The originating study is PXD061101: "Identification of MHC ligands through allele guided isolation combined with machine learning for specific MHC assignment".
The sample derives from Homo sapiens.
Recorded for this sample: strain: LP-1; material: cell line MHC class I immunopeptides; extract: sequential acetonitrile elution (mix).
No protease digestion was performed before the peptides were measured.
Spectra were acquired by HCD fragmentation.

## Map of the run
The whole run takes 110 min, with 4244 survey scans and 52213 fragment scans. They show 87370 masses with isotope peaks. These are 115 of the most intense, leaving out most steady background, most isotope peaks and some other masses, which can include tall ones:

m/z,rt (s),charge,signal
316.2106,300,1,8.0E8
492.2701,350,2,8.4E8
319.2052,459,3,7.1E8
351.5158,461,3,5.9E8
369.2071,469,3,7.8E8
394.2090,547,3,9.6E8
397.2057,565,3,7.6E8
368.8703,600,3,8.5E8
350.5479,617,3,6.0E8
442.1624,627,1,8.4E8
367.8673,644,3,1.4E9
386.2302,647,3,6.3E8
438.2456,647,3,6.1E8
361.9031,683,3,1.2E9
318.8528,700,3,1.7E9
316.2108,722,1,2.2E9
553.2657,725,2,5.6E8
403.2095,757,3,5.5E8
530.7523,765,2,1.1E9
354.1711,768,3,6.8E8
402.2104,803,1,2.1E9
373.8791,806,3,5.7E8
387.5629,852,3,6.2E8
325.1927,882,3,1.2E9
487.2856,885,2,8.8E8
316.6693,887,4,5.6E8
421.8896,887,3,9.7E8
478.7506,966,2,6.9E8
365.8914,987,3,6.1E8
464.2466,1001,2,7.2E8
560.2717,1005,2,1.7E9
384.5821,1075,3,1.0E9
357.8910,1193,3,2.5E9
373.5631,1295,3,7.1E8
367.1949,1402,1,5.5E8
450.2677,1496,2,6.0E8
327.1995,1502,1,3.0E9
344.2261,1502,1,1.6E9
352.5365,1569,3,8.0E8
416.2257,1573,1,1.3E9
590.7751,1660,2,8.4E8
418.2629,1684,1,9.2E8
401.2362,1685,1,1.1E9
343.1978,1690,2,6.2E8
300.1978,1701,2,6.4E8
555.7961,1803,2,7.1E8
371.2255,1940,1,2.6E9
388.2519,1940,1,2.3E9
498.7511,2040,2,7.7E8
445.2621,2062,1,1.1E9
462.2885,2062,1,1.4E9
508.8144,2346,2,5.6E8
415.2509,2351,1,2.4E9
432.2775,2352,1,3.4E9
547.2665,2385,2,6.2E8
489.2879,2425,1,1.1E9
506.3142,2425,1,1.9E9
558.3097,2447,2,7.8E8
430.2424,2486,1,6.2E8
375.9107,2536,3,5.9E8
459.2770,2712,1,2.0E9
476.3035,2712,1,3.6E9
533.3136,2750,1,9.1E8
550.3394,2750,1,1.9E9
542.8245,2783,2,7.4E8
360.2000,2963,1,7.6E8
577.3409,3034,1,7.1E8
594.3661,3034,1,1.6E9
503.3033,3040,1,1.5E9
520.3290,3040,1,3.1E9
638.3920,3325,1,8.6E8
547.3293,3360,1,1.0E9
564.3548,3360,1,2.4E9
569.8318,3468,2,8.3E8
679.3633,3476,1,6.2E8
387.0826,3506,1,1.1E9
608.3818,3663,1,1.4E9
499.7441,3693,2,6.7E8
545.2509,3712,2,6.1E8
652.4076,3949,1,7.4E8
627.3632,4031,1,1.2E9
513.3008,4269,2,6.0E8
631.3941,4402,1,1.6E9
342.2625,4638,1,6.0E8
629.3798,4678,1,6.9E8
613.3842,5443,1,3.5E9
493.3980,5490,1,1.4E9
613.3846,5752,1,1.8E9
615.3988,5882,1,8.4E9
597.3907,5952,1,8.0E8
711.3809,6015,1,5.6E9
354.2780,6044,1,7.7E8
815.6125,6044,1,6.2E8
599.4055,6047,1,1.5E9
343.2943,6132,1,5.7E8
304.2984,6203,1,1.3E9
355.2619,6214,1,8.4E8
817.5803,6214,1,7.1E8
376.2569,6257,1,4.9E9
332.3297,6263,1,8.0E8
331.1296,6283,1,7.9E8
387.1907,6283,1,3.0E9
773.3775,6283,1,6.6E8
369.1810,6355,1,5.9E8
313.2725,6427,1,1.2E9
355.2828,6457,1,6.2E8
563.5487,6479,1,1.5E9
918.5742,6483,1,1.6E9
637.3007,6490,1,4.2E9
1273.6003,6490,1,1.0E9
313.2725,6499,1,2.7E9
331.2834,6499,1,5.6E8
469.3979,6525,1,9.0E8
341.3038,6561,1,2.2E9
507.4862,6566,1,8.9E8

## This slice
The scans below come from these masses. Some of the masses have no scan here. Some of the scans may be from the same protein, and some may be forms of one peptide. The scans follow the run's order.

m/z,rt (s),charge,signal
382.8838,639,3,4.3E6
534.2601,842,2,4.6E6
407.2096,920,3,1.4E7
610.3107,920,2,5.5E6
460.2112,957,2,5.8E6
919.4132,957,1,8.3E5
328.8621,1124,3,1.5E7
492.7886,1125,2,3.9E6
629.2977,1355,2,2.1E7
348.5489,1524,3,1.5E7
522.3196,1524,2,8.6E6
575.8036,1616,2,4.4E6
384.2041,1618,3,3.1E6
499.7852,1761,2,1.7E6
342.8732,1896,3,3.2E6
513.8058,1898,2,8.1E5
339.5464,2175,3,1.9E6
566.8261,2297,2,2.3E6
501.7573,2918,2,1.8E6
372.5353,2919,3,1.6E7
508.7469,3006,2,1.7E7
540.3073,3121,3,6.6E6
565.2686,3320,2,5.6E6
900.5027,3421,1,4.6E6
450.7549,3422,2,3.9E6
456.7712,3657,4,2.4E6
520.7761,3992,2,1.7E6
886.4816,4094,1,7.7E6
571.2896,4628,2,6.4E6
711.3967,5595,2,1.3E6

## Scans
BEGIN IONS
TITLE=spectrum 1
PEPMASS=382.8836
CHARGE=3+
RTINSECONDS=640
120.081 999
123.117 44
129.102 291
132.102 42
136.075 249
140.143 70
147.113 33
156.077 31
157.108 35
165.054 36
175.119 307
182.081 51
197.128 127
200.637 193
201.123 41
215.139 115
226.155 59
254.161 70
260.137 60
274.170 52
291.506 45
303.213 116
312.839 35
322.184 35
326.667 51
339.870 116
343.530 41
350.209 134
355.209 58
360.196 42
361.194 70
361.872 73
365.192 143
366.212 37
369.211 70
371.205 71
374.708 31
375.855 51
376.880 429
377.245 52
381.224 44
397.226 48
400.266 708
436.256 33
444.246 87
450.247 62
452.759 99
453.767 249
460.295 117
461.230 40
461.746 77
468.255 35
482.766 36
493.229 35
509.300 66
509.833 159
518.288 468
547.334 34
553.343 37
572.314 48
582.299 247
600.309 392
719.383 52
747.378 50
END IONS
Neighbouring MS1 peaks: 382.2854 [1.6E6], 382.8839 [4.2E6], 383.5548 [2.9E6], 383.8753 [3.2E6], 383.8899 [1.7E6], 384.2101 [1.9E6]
Peptide: EIRSNFPKR (99%)
Protein: Protein THEMIS (THEMIS, Q8N1K5)
Explained peaks:
120.081 → Imm-F
157.108 → y1-H2O+
175.119 → y1+
200.637 → y3++
215.139 → a2+
226.155 → int PK
274.170 → y4++
303.213 → y2+
339.870 → y8+++
374.708 → y6++
376.880 → precursor-H2O+++
381.224 → b3-H2O+
400.266 → y3+
444.246 → y7-NH3++
452.759 → y7++
468.255 → b4-H2O+
509.300 → y8++
547.334 → y4+
572.314 → a5+
582.299 → b5-H2O+
600.309 → b5+
719.383 → a6+
747.378 → b6+

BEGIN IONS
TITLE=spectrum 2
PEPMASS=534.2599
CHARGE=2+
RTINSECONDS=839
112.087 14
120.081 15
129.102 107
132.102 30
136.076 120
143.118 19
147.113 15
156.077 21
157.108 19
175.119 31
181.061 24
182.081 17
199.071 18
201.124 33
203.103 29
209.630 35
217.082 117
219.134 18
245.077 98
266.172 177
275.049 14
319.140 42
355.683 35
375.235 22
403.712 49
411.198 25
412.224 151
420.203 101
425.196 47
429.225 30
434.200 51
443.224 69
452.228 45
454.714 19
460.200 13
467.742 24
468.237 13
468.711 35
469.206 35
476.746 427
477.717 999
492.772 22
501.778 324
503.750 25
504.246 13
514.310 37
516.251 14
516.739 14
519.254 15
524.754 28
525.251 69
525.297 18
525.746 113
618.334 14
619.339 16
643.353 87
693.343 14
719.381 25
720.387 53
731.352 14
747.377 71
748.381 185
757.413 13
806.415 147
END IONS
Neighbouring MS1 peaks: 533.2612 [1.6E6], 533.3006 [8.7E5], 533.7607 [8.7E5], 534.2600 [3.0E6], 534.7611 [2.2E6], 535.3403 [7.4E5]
Peptide: DEYERRSL (99%)
Protein: Msx2-interacting protein (SPEN, Q96T58)
Explained peaks:
112.087 → Imm-R-NH3
132.102 → y1+
136.076 → Imm-Y
201.124 → y2-H2O+
217.082 → a2+
219.134 → y2+
245.077 → b2+
266.172 → y4++
375.235 → y3+
403.712 → y6-NH3++
412.224 → y6++
425.196 → b6++
460.200 → b7-NH3++
467.742 → y7-H2O++
468.237 → y7-NH3++
468.711 → b7++
476.746 → y7++
514.310 → y4-NH3+
525.251 → precursor-H2O++
525.746 → precursor-NH3++
643.353 → y5-NH3+
806.415 → y6-NH3+

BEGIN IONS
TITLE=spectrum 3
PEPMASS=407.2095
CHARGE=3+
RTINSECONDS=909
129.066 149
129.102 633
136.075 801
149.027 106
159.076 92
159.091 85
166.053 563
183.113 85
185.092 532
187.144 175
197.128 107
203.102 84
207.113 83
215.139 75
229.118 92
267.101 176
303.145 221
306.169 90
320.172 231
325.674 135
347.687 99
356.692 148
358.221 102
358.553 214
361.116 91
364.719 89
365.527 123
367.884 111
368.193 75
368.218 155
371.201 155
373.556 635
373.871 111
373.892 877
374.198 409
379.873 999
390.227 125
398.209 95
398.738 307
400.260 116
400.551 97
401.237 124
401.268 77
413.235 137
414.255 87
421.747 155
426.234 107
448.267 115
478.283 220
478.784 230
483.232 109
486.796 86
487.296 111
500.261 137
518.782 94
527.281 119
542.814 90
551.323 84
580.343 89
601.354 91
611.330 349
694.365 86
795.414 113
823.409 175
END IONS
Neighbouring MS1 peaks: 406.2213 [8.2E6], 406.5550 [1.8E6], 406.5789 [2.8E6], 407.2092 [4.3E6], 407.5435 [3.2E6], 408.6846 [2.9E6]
Peptide: YRYKTIQTM[Oxidation] (99%)
Protein: Signal transducer and activator of transcription 4 (STAT4, Q14765)
Explained peaks:
136.075 → Imm-Y
166.053 → y1+
203.102 → y2-CH4SO+
267.101 → y2+
303.145 → b2-NH3+
306.169 → b4++
320.172 → b2+
347.687 → b5-H2O++
356.692 → b5++
413.235 → b6++
448.267 → int RYK
483.232 → b3+
518.782 → b8-H2O++
611.330 → b4+
694.365 → b5-H2O+

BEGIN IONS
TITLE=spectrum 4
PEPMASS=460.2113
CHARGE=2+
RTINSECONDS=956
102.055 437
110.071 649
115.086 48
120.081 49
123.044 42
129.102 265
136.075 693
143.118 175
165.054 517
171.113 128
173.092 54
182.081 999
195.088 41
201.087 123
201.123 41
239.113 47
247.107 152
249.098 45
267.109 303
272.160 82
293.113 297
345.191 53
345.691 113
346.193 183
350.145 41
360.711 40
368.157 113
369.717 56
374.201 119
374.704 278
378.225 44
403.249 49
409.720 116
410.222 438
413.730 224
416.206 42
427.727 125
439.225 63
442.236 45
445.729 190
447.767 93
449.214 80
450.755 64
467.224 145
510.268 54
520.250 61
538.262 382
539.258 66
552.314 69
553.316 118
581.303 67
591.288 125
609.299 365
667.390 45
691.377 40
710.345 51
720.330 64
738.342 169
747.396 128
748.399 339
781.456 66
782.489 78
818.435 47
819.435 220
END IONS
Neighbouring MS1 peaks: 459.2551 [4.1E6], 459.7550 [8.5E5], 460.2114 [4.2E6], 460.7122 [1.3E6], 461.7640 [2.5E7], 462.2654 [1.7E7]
Peptide: HETVAAEY (99%)
Protein: Girdin (CCDC88A, Q3V6T2)
Explained peaks:
102.055 → Imm-E
110.071 → Imm-H
136.075 → Imm-Y
143.118 → int VA-CO
171.113 → int VA
173.092 → int AE-CO
182.081 → y1+
201.087 → int AE
201.123 → int TV
239.113 → a2+
249.098 → b2-H2O+
267.109 → b2+
272.160 → int TVA
293.113 → y2-H2O+
350.145 → b3-H2O+
368.157 → b3+
449.214 → b4-H2O+
467.224 → b4+
510.268 → a5+
520.250 → b5-H2O+
538.262 → b5+
581.303 → a6+
591.288 → b6-H2O+
609.299 → b6+
710.345 → a7+
720.330 → b7-H2O+
738.342 → b7+

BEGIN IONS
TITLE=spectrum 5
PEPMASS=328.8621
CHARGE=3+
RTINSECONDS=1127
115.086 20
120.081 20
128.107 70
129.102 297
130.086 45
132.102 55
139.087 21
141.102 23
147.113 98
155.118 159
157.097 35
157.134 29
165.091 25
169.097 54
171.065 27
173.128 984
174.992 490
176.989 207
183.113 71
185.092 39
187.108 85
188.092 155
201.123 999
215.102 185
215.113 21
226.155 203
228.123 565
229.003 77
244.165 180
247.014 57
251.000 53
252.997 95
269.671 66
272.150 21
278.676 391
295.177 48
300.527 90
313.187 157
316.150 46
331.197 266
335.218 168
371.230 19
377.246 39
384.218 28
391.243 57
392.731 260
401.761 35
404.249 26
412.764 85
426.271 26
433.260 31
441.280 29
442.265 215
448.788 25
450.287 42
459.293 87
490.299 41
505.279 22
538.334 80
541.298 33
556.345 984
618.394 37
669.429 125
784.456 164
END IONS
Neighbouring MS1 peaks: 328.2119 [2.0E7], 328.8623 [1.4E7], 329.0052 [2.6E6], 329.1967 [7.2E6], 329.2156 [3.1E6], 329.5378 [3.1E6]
Peptide: TVDLPKSPK (99%)
Protein: Protein THEMIS (THEMIS, Q8N1K5)
Explained peaks:
129.102 → y1-H2O+
130.086 → y1-NH3+
147.113 → y1+
157.097 → y3-H2O++
173.128 → a2+
183.113 → b2-H2O+
185.092 → int SP
187.108 → int VD-CO
201.123 → b2+
215.102 → int VD
226.155 → y2-H2O+
244.165 → y2+
269.671 → y5-H2O++
278.676 → y5++
295.177 → y8+++
313.187 → y3-H2O+
316.150 → b3+
331.197 → y3+
335.218 → y6++
384.218 → y7-NH3++
392.731 → y7++
426.271 → int LPKS
433.260 → y8-H2O++
441.280 → y4-H2O+
442.265 → y8++
459.293 → y4+
538.334 → y5-H2O+
556.345 → y5+
669.429 → y6+
784.456 → y7+

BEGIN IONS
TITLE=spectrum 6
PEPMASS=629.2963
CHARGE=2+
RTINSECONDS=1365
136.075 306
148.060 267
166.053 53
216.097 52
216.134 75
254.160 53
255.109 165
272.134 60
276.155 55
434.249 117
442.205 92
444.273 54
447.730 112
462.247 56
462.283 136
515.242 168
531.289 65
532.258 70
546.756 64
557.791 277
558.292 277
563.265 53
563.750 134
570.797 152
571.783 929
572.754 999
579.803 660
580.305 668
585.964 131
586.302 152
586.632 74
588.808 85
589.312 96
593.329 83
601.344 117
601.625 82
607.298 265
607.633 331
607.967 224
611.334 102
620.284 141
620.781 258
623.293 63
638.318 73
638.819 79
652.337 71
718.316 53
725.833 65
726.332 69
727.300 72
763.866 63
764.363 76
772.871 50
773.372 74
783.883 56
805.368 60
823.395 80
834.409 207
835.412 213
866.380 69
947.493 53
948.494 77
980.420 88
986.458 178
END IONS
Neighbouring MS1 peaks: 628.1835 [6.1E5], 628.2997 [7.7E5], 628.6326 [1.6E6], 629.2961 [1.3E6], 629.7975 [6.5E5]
Peptide: DRYYERNEL (99%)
Protein: RNA-binding protein 27 (RBM27, Q9P2N5)
Explained peaks:
136.075 → Imm-Y
255.109 → b2-NH3+
272.134 → b2+
442.205 → b6++
531.289 → y4+
563.265 → y8-NH3++
563.750 → b8++
571.783 → y8++
620.781 → precursor-NH3++
727.300 → b5+
823.395 → y6+
866.380 → b6-NH3+
980.420 → b7-NH3+
986.458 → y7+

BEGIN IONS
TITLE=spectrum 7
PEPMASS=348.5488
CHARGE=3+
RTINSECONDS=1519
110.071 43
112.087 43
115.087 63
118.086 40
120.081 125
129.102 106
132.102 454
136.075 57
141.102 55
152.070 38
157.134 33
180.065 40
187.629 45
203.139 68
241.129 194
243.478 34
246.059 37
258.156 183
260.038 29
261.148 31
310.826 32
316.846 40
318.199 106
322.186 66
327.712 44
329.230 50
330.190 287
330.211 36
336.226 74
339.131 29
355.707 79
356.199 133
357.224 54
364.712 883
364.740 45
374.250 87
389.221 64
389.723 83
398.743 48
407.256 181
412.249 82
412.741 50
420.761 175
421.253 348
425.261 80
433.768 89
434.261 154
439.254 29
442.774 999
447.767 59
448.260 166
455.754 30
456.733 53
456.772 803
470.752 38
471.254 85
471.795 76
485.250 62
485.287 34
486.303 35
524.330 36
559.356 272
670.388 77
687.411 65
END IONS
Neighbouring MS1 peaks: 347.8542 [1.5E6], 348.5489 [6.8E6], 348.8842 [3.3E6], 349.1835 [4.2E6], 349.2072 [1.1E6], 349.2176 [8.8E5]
Peptide: TRVQSRLAL (99%)
Protein: THO complex subunit 5 (THOC5, Q13769)
Explained peaks:
112.087 → Imm-R-NH3
132.102 → y1+
203.139 → y2+
241.129 → b2-NH3+
258.156 → b2+
329.230 → a3+
355.707 → b6-H2O++
356.199 → b6-NH3++
357.224 → b3+
364.712 → b6++
412.249 → b7-H2O++
412.741 → b7-NH3++
421.253 → b7++
447.767 → b8-H2O++
448.260 → b8-NH3++
456.772 → b8++
471.795 → y8++
485.287 → b4+
559.356 → y5+
670.388 → y6-NH3+
687.411 → y6+

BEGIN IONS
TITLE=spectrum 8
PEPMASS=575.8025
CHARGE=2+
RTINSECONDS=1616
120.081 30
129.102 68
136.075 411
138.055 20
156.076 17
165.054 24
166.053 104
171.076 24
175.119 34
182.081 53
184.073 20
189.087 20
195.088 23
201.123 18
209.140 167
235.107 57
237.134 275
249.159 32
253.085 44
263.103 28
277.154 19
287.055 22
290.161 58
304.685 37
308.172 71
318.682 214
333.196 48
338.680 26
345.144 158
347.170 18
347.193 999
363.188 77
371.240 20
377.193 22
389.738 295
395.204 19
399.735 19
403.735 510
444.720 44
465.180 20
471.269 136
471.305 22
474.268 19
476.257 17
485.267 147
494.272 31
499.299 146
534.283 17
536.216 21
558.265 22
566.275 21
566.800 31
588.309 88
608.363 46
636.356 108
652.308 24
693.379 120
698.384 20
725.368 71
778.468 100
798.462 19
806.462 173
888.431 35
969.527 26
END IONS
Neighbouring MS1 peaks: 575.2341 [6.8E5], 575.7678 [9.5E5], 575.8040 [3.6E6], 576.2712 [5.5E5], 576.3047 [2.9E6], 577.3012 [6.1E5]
Peptide: RTLQHGLYY (99%)
Protein: Msx2-interacting protein (SPEN, Q96T58)
Explained peaks:
136.075 → Imm-Y
182.081 → y1+
195.088 → int HG
249.159 → int LY-CO
277.154 → int LY
308.172 → int HGL
318.682 → b5++
338.680 → b6-NH3++
345.144 → y2+
347.193 → b6++
371.240 → b3+
403.735 → b7++
471.305 → a4+
476.257 → b8-H2O++
485.267 → b8++
499.299 → b4+
566.800 → precursor-H2O++
608.363 → a5+
636.356 → b5+
652.308 → y5+
693.379 → b6+
778.468 → a7+
806.462 → b7+
969.527 → b8+

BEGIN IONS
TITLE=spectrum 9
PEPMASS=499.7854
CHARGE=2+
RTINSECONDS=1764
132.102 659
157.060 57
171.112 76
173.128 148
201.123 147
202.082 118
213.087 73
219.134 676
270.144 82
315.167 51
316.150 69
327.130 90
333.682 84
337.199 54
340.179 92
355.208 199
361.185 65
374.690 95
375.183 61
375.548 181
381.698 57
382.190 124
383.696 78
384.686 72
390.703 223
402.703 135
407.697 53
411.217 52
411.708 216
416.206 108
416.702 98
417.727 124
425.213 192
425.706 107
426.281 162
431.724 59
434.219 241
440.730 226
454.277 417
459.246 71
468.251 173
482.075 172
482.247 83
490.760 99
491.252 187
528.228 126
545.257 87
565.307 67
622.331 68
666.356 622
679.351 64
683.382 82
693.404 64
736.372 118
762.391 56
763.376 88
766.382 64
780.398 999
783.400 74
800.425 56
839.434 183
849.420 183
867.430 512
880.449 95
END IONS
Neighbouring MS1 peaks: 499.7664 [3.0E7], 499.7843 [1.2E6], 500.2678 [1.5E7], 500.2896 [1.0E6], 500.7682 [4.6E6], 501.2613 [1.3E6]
Peptide: RPPITQSSL (90%)
Protein: RNA-binding protein 27 (RBM27, Q9P2N5)
Explained peaks:
132.102 → y1+
201.123 → y2-H2O+
219.134 → y2+
416.206 → y4-H2O+
434.219 → y4+
693.404 → b6+
Further peaks fit a co-eluting peptide: TPRVPDNSL [z=2] - b3+ 355.208, b4+ 454.277, y5+ 545.257, b6+ 666.356, b7+ 780.398, y7+ 800.425, b8+ 867.430

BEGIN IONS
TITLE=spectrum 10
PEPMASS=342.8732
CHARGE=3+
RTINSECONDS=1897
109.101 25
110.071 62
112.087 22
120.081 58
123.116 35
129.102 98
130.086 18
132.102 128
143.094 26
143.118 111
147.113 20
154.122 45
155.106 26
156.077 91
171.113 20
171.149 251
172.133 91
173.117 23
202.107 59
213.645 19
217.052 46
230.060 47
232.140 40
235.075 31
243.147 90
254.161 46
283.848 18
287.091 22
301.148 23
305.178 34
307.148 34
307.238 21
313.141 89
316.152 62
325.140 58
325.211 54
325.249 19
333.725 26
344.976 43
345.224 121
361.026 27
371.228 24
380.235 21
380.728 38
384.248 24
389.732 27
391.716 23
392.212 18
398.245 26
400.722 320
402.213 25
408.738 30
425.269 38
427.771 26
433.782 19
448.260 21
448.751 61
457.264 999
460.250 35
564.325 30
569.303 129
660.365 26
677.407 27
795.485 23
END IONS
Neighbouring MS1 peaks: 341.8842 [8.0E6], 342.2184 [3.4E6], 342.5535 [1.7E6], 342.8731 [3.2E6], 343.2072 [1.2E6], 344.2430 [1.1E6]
Peptide: IPRSLDGRL (90%) / LPRTRSPSL (10%)
More than one peptide fits the precursor and some of the fragments.
Protein: Mothers against decapentaplegic homolog 5 (SMAD5, Q99717) (or a close relative)
Explained peaks for the first candidate:
112.087 → Imm-R-NH3
132.102 → y1+
173.117 → y3++
305.178 → y8+++
316.152 → int SLD
345.224 → y3+
408.738 → y7++
448.260 → b8++
448.751 → y8-NH3++
457.264 → y8++
460.250 → y4+
569.303 → int PRSLD
660.365 → y6+

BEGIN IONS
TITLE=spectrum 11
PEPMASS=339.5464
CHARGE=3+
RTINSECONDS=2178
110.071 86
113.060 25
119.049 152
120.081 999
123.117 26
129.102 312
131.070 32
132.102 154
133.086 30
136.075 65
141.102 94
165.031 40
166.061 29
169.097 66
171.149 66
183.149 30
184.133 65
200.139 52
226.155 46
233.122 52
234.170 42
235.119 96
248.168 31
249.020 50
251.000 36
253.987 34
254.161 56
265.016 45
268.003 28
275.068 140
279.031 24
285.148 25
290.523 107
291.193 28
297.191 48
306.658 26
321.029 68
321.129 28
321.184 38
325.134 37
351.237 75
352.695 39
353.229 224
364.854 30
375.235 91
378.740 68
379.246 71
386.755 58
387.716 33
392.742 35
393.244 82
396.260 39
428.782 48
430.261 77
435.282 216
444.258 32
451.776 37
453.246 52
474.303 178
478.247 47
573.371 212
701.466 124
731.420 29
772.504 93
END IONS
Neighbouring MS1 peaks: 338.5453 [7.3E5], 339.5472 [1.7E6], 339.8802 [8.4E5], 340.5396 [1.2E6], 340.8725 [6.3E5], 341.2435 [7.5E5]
Peptide: FPAKVVSRL (99%)
Protein: THO complex subunit 5 (THOC5, Q13769)
Explained peaks:
120.081 → Imm-F
132.102 → y1+
141.102 → int PA-CO
169.097 → int PA
200.139 → int AK
290.523 → y8+++
297.191 → int PAK
351.237 → y6++
375.235 → y3+
386.755 → y7++
396.260 → int PAKV
435.282 → y8++
444.258 → b4+
474.303 → y4+
573.371 → y5+
701.466 → y6+
772.504 → y7+

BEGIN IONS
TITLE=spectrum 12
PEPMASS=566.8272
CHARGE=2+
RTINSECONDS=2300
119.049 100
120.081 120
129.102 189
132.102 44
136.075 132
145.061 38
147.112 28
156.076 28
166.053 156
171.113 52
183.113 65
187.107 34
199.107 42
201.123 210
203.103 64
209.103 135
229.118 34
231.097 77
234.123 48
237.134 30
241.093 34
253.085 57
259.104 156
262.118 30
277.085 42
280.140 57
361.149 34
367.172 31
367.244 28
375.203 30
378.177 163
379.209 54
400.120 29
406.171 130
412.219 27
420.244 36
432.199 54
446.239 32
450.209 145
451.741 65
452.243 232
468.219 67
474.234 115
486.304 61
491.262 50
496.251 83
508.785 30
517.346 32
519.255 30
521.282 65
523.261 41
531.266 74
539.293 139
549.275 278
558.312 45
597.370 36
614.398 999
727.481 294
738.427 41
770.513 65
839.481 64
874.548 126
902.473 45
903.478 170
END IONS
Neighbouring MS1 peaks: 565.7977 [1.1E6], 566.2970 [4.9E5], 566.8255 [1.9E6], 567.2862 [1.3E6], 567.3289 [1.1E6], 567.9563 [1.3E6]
Peptide: GSNFLPLRTK (99%)
Protein: Guanine nucleotide-exchange factor SEC12 (PREB, Q9HCU5)
Explained peaks:
120.081 → Imm-F
129.102 → y1-H2O+
145.061 → b2+
147.112 → y1+
241.093 → b3-H2O+
259.104 → b3+
367.244 → int PLR
375.203 → int NFL
378.177 → a4+
406.171 → b4+
491.262 → a5+
517.346 → y4+
519.255 → b5+
558.312 → precursor-NH3++
597.370 → y5-NH3+
614.398 → y5+
727.481 → y6+
874.548 → y7+

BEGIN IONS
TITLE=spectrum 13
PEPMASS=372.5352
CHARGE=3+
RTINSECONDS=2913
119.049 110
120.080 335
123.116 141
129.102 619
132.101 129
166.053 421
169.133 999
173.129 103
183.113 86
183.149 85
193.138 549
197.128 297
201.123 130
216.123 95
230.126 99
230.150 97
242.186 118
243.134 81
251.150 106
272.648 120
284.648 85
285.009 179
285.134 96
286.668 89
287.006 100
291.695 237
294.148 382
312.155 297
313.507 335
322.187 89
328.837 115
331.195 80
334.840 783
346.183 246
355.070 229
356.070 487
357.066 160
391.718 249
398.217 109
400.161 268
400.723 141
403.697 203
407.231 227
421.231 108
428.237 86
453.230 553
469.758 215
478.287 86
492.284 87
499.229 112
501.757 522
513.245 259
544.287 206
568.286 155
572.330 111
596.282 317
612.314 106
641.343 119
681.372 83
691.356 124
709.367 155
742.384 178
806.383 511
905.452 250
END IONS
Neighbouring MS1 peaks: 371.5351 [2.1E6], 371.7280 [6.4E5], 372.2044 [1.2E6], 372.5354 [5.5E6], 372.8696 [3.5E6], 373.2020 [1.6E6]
Peptide: LPVDFHIKM[Oxidation] (99%)
Protein: Lethal(3)malignant brain tumor-like protein 2 (L3MBTL2, Q969R5)
Explained peaks:
120.080 → Imm-F
166.053 → y1+
183.149 → a2+
230.150 → y2-CH4SO+
272.648 → y4++
294.148 → y2+
312.155 → int PVD
334.840 → y8+++
346.183 → y5++
398.217 → int FHI
400.161 → int DFH
403.697 → y6++
407.231 → y3+
421.231 → y7-CH4SO++
453.230 → y7++
469.758 → y8-CH4SO++
499.229 → int VDFH
501.757 → y8++
513.245 → int DFHI
544.287 → y4+
596.282 → int PVDFH
681.372 → a6+
691.356 → y5+
709.367 → b6+
742.384 → y6-CH4SO+
806.383 → y6+
905.452 → y7+

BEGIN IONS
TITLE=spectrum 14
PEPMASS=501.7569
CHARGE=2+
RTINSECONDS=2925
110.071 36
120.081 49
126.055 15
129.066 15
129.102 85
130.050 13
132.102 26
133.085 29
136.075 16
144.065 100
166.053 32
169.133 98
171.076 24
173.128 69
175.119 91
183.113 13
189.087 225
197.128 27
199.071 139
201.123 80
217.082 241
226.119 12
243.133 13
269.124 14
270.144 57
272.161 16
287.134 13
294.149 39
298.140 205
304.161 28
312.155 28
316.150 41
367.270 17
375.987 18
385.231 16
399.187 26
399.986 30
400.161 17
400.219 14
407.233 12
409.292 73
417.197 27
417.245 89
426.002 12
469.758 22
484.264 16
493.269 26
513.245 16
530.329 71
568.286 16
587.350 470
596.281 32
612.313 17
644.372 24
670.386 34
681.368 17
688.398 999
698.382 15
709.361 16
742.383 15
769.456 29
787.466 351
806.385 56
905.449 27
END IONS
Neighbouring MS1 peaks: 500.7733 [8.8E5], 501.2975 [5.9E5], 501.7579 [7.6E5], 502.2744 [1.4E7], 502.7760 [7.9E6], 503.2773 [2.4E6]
Compared with scan 13, this peptide measures about 113.08 Da lighter. Recurring here: scan 13's y1+, y2+, y3+, y6+ and y7+. Moved by the same mass: that scan's b6+ to 596.281 (b5+ here).
Peptide: PVDFHIKM[Oxidation] (90%)
Protein: Lethal(3)malignant brain tumor-like protein 2 (L3MBTL2, Q969R5)
Explained peaks:
110.071 → Imm-H
120.081 → Imm-F
166.053 → y1+
169.133 → a2+
197.128 → b2+
294.149 → y2+
312.155 → b3+
407.233 → y3+
469.758 → precursor-CH4SO++
568.286 → a5+
596.281 → b5+
681.368 → a6+
709.361 → b6+
742.383 → y6-CH4SO+
806.385 → y6+
905.449 → y7+

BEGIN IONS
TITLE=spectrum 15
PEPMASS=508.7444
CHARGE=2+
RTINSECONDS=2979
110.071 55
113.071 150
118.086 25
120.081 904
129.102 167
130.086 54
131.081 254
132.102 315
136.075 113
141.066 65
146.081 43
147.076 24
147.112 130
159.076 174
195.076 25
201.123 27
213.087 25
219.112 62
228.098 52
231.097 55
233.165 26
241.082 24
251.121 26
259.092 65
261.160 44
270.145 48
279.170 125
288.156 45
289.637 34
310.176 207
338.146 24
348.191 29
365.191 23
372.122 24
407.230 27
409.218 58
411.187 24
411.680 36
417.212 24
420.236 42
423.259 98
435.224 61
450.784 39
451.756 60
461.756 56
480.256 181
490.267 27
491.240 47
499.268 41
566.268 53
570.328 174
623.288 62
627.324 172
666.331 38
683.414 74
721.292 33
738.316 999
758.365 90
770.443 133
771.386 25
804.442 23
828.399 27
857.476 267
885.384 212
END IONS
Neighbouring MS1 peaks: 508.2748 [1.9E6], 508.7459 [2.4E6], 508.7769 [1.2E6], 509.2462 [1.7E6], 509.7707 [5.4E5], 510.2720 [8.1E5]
Peptide: [Gln->pyro-Glu]-QPRSNGDFL (99%)
Protein: Protein EVI2A (EVI2A, P22794)
Explained peaks:
120.081 → Imm-F
132.102 → y1+
261.160 → y2-H2O+
279.170 → y2+
365.191 → b3+
566.268 → b5+
623.288 → b6+
721.292 → b7-NH3+
738.316 → b7+
885.384 → b8+

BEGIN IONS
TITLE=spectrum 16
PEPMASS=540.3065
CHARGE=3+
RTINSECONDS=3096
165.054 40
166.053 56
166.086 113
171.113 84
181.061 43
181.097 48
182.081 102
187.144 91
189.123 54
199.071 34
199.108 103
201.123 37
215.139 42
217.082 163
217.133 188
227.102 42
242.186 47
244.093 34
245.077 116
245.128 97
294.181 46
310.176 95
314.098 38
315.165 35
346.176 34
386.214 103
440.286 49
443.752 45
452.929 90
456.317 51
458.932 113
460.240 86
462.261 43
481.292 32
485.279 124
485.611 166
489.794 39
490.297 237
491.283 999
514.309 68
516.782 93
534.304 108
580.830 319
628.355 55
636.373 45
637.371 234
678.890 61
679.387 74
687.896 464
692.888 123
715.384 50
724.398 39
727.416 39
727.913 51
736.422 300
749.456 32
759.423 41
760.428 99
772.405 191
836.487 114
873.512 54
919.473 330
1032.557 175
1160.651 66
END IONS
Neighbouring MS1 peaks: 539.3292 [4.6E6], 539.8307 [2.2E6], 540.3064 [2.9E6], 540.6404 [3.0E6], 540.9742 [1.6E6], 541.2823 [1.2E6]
Peptide: FPTIKIFGSNKNRP (99%)
Protein: Protein disulfide-isomerase A6 (PDIA6, Q15084)
Explained peaks:
171.113 → int PT-CO
181.097 → int PT-H2O
187.144 → int TI-CO
199.108 → int PT
215.139 → int TI
217.133 → a2+
242.186 → int IK
245.128 → b2+
294.181 → b5++
346.176 → b3+
386.214 → y3+
440.286 → int PTIK
456.317 → int TIKI
458.932 → y12+++
460.240 → y8++
491.283 → y13+++
514.309 → y4+
516.782 → y9++
534.304 → precursor-H2O+++
580.830 → y10++
628.355 → y5+
637.371 → y11++
678.890 → y12-H2O++
679.387 → y12-NH3++
687.896 → y12++
715.384 → y6+
727.416 → y13-H2O++
727.913 → y13-NH3++
736.422 → y13++
772.405 → y7+
919.473 → y8+
1032.557 → y9+
1160.651 → y10+

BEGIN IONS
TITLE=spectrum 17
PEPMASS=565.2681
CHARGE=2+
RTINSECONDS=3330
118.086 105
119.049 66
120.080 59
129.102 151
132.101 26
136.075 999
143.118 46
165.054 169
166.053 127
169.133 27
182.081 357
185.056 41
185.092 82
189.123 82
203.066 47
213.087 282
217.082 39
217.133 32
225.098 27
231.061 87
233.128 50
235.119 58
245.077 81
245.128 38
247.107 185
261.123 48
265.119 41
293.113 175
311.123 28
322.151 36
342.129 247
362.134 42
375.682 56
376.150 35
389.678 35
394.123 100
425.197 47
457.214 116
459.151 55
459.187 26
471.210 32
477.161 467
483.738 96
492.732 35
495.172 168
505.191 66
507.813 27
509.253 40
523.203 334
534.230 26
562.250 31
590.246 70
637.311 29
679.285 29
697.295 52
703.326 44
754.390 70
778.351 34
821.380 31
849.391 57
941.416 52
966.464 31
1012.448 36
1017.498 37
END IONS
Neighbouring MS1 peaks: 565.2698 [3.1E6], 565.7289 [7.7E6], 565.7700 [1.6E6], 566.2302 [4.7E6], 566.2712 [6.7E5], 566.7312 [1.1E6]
Peptide: YPDPHSPFAV (99%)
Protein: ETS translocation variant 3 (ETV3, P41162)
Explained peaks:
118.086 → y1+
120.080 → Imm-F
136.075 → Imm-Y
189.123 → y2+
233.128 → a2+
261.123 → b2+
322.151 → int PHS
376.150 → b3+
471.210 → b8++
483.738 → y9++
534.230 → int PDPHS
637.311 → int PHSPFA
679.285 → b6-H2O+
697.295 → b6+
754.390 → y7+
941.416 → b8+
966.464 → y9+
1012.448 → b9+

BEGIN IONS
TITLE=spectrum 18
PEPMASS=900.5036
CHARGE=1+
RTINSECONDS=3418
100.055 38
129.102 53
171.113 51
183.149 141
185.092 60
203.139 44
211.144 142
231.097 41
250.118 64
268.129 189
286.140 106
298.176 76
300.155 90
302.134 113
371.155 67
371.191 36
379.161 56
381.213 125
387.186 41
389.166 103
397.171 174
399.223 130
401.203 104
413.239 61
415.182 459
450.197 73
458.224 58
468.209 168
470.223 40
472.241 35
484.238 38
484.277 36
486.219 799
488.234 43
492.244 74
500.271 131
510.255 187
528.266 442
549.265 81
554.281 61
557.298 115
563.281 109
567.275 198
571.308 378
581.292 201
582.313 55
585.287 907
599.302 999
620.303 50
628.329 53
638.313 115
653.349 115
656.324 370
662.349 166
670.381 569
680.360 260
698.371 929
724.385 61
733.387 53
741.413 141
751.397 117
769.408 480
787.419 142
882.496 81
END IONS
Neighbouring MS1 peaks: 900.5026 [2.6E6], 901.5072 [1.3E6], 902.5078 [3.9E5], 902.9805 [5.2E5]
Peptide: LPSTEAVAL (99%)
Protein: Tubulin--tyrosine ligase-like protein 12 (TTLL12, Q14166)
Explained peaks:
183.149 → a2+
203.139 → y2+
211.144 → b2+
268.129 → int PST-H2O
286.140 → int PST
298.176 → b3+
300.155 → int EAV
302.134 → int TEA
371.191 → int EAVA
381.213 → b4-H2O+
389.166 → int STEA
399.223 → b4+
401.203 → int TEAV
415.182 → int PSTE
484.277 → y5-H2O+
486.219 → int PSTEA
500.271 → a5+
510.255 → b5-H2O+
528.266 → b5+
571.308 → a6+
581.292 → b6-H2O+
585.287 → int PSTEAV
599.302 → b6+
670.381 → a7+
680.360 → b7-H2O+
698.371 → b7+
741.413 → a8+
751.397 → b8-H2O+
769.408 → b8+
787.419 → y8+
882.496 → precursor-H2O+

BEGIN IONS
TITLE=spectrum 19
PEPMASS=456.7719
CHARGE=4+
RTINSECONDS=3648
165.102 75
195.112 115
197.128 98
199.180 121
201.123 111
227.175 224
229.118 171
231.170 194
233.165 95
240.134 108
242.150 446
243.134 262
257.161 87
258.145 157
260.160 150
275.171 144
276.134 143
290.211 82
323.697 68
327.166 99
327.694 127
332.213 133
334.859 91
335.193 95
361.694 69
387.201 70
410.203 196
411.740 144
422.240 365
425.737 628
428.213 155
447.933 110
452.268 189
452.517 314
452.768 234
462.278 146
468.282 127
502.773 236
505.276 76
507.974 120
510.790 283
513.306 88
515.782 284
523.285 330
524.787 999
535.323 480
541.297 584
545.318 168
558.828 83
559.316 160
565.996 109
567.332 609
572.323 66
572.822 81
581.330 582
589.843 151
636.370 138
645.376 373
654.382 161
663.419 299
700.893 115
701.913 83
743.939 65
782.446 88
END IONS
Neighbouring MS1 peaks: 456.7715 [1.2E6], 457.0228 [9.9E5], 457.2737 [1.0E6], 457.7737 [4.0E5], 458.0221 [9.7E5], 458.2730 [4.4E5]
Peptide: RYGIRGFPTIKIFQK (99%)
Protein: Protein disulfide-isomerase A6 (PDIA6, Q15084)
Explained peaks:
257.161 → y2-H2O+
258.145 → y2-NH3+
275.171 → y2+
276.134 → int FQ
332.213 → y5++
422.240 → y3+
425.737 → b7++
452.268 → precursor-H2O++++
452.517 → precursor-NH3++++
452.768 → precursor-NH3++++ M+1
468.282 → b12+++
515.782 → b9-H2O++
524.787 → b9++
535.323 → y4+
572.323 → b10-H2O++
572.822 → b10-NH3++
581.330 → b10++
636.370 → b11-H2O++
645.376 → b11++
663.419 → y5+
701.913 → b12++

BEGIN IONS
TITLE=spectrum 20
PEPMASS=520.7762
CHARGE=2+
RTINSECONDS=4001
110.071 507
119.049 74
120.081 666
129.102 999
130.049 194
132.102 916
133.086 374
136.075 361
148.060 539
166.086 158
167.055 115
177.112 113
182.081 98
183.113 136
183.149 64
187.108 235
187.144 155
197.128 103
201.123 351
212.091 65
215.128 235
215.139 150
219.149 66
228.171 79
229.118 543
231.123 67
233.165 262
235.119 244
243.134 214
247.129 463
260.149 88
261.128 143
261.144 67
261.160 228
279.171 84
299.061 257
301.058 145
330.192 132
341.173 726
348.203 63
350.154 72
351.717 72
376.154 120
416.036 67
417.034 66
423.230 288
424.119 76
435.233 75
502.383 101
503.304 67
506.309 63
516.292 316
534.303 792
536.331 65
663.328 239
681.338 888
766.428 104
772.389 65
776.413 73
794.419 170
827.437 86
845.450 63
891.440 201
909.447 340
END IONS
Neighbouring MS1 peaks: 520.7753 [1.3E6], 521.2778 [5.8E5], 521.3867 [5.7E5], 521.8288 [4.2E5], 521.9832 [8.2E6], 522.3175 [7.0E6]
Peptide: HPLSVM[Oxidation]LDL (99%)
Protein: THO complex subunit 5 (THOC5, Q13769)
Explained peaks:
110.071 → Imm-H
132.102 → y1+
183.113 → int LS-H2O
187.108 → int SV
201.123 → int LS
229.118 → y2-H2O+
235.119 → b2+
247.129 → y2+
261.128 → int M[Oxidation]L
330.192 → b3-H2O+
341.173 → b6++
348.203 → b3+
376.154 → int M[Oxidation]LD
435.233 → b4+
506.309 → a5+
516.292 → b5-H2O+
534.303 → b5+
663.328 → b6-H2O+
681.338 → b6+
766.428 → a7+
776.413 → b7-H2O+
794.419 → b7+
845.450 → b8-CH4SO+
891.440 → b8-H2O+
909.447 → b8+

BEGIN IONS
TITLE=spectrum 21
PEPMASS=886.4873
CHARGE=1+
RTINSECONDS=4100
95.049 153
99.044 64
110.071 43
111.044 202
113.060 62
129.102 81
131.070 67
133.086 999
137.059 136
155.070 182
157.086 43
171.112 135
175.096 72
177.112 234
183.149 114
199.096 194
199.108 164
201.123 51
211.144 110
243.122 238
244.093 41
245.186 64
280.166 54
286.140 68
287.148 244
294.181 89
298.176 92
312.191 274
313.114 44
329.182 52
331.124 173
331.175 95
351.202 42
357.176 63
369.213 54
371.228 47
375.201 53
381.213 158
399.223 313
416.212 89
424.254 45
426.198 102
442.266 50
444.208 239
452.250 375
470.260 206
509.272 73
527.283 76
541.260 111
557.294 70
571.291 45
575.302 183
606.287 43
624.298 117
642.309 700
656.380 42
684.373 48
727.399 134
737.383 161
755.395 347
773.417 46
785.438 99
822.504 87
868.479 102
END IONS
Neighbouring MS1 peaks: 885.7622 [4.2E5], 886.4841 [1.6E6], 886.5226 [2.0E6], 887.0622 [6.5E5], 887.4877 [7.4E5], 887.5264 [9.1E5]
Peptide: TPISAGDLL (99%)
Protein: THO complex subunit 5 (THOC5, Q13769)
Explained peaks:
171.112 → a2+
183.149 → int PI-CO
199.108 → b2+
201.123 → int IS
211.144 → int PI
244.093 → int AGD
245.186 → y2+
280.166 → int PIS-H2O
286.140 → int GDL
298.176 → int PIS
312.191 → b3+
329.182 → int ISAG
331.124 → int SAGD
357.176 → int AGDL
369.213 → int PISA
371.228 → a4+
381.213 → b4-H2O+
399.223 → b4+
442.266 → a5+
452.250 → b5-H2O+
470.260 → b5+
509.272 → b6-H2O+
527.283 → b6+
541.260 → int PISAGD
557.294 → y6-H2O+
575.302 → y6+
624.298 → b7-H2O+
642.309 → b7+
727.399 → a8+
737.383 → b8-H2O+
755.395 → b8+
785.438 → y8+
868.479 → precursor-H2O+

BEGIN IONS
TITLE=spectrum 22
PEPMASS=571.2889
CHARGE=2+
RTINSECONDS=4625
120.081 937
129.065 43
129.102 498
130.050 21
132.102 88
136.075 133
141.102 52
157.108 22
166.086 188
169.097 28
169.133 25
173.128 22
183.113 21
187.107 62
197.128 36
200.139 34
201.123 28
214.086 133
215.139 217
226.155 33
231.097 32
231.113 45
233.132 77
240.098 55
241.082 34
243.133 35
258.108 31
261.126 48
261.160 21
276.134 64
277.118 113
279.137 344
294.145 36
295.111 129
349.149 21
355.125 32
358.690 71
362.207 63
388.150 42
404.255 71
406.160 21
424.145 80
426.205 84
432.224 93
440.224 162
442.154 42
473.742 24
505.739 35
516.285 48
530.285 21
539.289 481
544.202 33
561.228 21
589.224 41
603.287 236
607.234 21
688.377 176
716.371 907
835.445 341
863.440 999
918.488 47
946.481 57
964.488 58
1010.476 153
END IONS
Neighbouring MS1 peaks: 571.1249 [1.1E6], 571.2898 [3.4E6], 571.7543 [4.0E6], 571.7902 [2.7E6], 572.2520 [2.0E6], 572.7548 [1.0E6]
Peptide: RPADYLFM[Oxidation]L (99%)
Protein: Derlin-1 (DERL1, Q9BUN8)
Explained peaks:
120.081 → Imm-F
132.102 → y1+
136.075 → Imm-Y
141.102 → int PA-CO
169.097 → int PA
215.139 → y2-CH4SO+
261.126 → y2-H2O+
261.160 → int LF
279.137 → y2+
295.111 → int FM[Oxidation]
358.690 → b6++
362.207 → y3-CH4SO+
426.205 → y3+
432.224 → b7++
440.224 → b4+
505.739 → b8++
539.289 → y4+
603.287 → b5+
688.377 → a6+
716.371 → b6+
835.445 → a7+
863.440 → b7+
946.481 → b8-CH4SO+
1010.476 → b8+

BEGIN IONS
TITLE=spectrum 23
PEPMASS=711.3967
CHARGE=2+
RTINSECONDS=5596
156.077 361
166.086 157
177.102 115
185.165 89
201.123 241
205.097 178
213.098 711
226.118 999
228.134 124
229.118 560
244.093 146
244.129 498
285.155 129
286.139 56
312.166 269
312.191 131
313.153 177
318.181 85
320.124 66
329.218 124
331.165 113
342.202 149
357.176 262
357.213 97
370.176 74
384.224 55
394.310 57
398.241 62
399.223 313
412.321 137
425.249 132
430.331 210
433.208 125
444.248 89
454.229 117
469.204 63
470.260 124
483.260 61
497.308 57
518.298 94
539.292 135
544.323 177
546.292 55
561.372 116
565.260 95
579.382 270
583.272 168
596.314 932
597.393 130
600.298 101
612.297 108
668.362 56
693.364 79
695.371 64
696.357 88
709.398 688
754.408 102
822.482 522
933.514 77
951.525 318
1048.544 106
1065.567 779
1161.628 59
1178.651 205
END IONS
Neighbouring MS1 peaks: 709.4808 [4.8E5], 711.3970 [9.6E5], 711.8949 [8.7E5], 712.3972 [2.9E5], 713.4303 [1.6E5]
Peptide: GSVINELIGNLVGH (90%)
Protein: Derlin-1 (DERL1, Q9BUN8)
Explained peaks:
156.077 → y1+
213.098 → y2+
226.118 → b3-H2O+
228.134 → int IN
244.093 → int NE
244.129 → b3+
285.155 → int IGN
312.166 → y3+
329.218 → a4+
357.176 → int INE
357.213 → b4+
384.224 → int GNLV
398.241 → int LIGN
425.249 → y4+
454.229 → b5-NH3+
470.260 → int INEL
539.292 → y5+
583.272 → b6-NH3+
596.314 → y6+
600.298 → b6+
695.371 → b7-H2O+
696.357 → b7-NH3+
709.398 → y7+
822.482 → y8+
933.514 → y9-H2O+
951.525 → y9+
1048.544 → y10-NH3+
1065.567 → y10+
1161.628 → y11-NH3+
1178.651 → y11+

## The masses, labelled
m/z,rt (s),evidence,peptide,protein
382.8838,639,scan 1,EIRSNFPKR,THEMIS
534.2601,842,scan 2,DEYERRSL,SPEN
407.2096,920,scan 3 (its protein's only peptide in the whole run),YRYKTIQTM[Oxidation],STAT4 (rests on one peptide)
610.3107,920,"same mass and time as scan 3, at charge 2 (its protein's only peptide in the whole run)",YRYKTIQTM[Oxidation],STAT4 (rests on one peptide)
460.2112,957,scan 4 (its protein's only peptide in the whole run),HETVAAEY,CCDC88A (rests on one peptide)
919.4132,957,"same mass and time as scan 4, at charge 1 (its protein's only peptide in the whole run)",HETVAAEY,CCDC88A (rests on one peptide)
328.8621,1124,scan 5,TVDLPKSPK,THEMIS
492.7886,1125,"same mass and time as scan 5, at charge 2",TVDLPKSPK,THEMIS
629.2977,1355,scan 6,DRYYERNEL,RBM27
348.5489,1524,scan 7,TRVQSRLAL,THOC5
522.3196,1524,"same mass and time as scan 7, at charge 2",TRVQSRLAL,THOC5
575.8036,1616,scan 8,RTLQHGLYY,SPEN
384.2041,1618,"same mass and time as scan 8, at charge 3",RTLQHGLYY,SPEN
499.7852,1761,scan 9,RPPITQSSL,RBM27
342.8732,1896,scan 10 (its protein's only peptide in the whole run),IPRSLDGRL,SMAD5 (or a close relative) (rests on one peptide)
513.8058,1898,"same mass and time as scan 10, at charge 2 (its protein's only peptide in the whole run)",IPRSLDGRL,SMAD5 (or a close relative) (rests on one peptide)
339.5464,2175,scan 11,FPAKVVSRL,THOC5
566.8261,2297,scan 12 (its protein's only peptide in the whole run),GSNFLPLRTK,PREB (rests on one peptide)
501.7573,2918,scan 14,PVDFHIKM[Oxidation],L3MBTL2
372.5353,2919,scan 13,LPVDFHIKM[Oxidation],L3MBTL2
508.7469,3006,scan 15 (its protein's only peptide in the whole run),[Gln->pyro-Glu]-QPRSNGDFL,EVI2A (rests on one peptide)
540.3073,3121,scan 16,FPTIKIFGSNKNRP,PDIA6
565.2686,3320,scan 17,YPDPHSPFAV,ETV3
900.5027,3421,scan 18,LPSTEAVAL,TTLL12
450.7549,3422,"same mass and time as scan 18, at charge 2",LPSTEAVAL,TTLL12
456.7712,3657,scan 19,RYGIRGFPTIKIFQK,PDIA6
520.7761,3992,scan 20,HPLSVM[Oxidation]LDL,THOC5
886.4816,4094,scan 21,TPISAGDLL,THOC5
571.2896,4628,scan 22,RPADYLFM[Oxidation]L,DERL1
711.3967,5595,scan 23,GSVINELIGNLVGH,DERL1

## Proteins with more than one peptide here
- Scans 1 and 5: 2 peptides of Protein THEMIS (THEMIS, Q8N1K5). These scans cover residues 322-330 and 578-586 of its 641 residues.
- Scans 2 and 8: 2 peptides of Msx2-interacting protein (SPEN, Q96T58). These scans cover residues 176-184 and 1200-1207 of its 3664 residues.
- Scans 6 and 9: 2 peptides of RNA-binding protein 27 (RBM27, Q9P2N5). These scans cover residues 147-155 and 382-390 of its 1060 residues.
- Scans 7, 11, 20 and 21: 4 peptides of THO complex subunit 5 (THOC5, Q13769). These scans cover residues 344-352, 387-395, 481-489 and 511-519 of its 683 residues.
- Scans 13 and 14: 2 peptides of Lethal(3)malignant brain tumor-like protein 2 (L3MBTL2, Q969R5). These scans cover residues 307-315 of its 705 residues.
- Scans 16 and 19: 2 peptides of Protein disulfide-isomerase A6 (PDIA6, Q15084). These scans cover residues 98-111 and 231-245 of its 440 residues.
- Scans 22 and 23: 2 peptides of Derlin-1 (DERL1, Q9BUN8). These scans cover residues 94-102 and 168-181 of its 251 residues.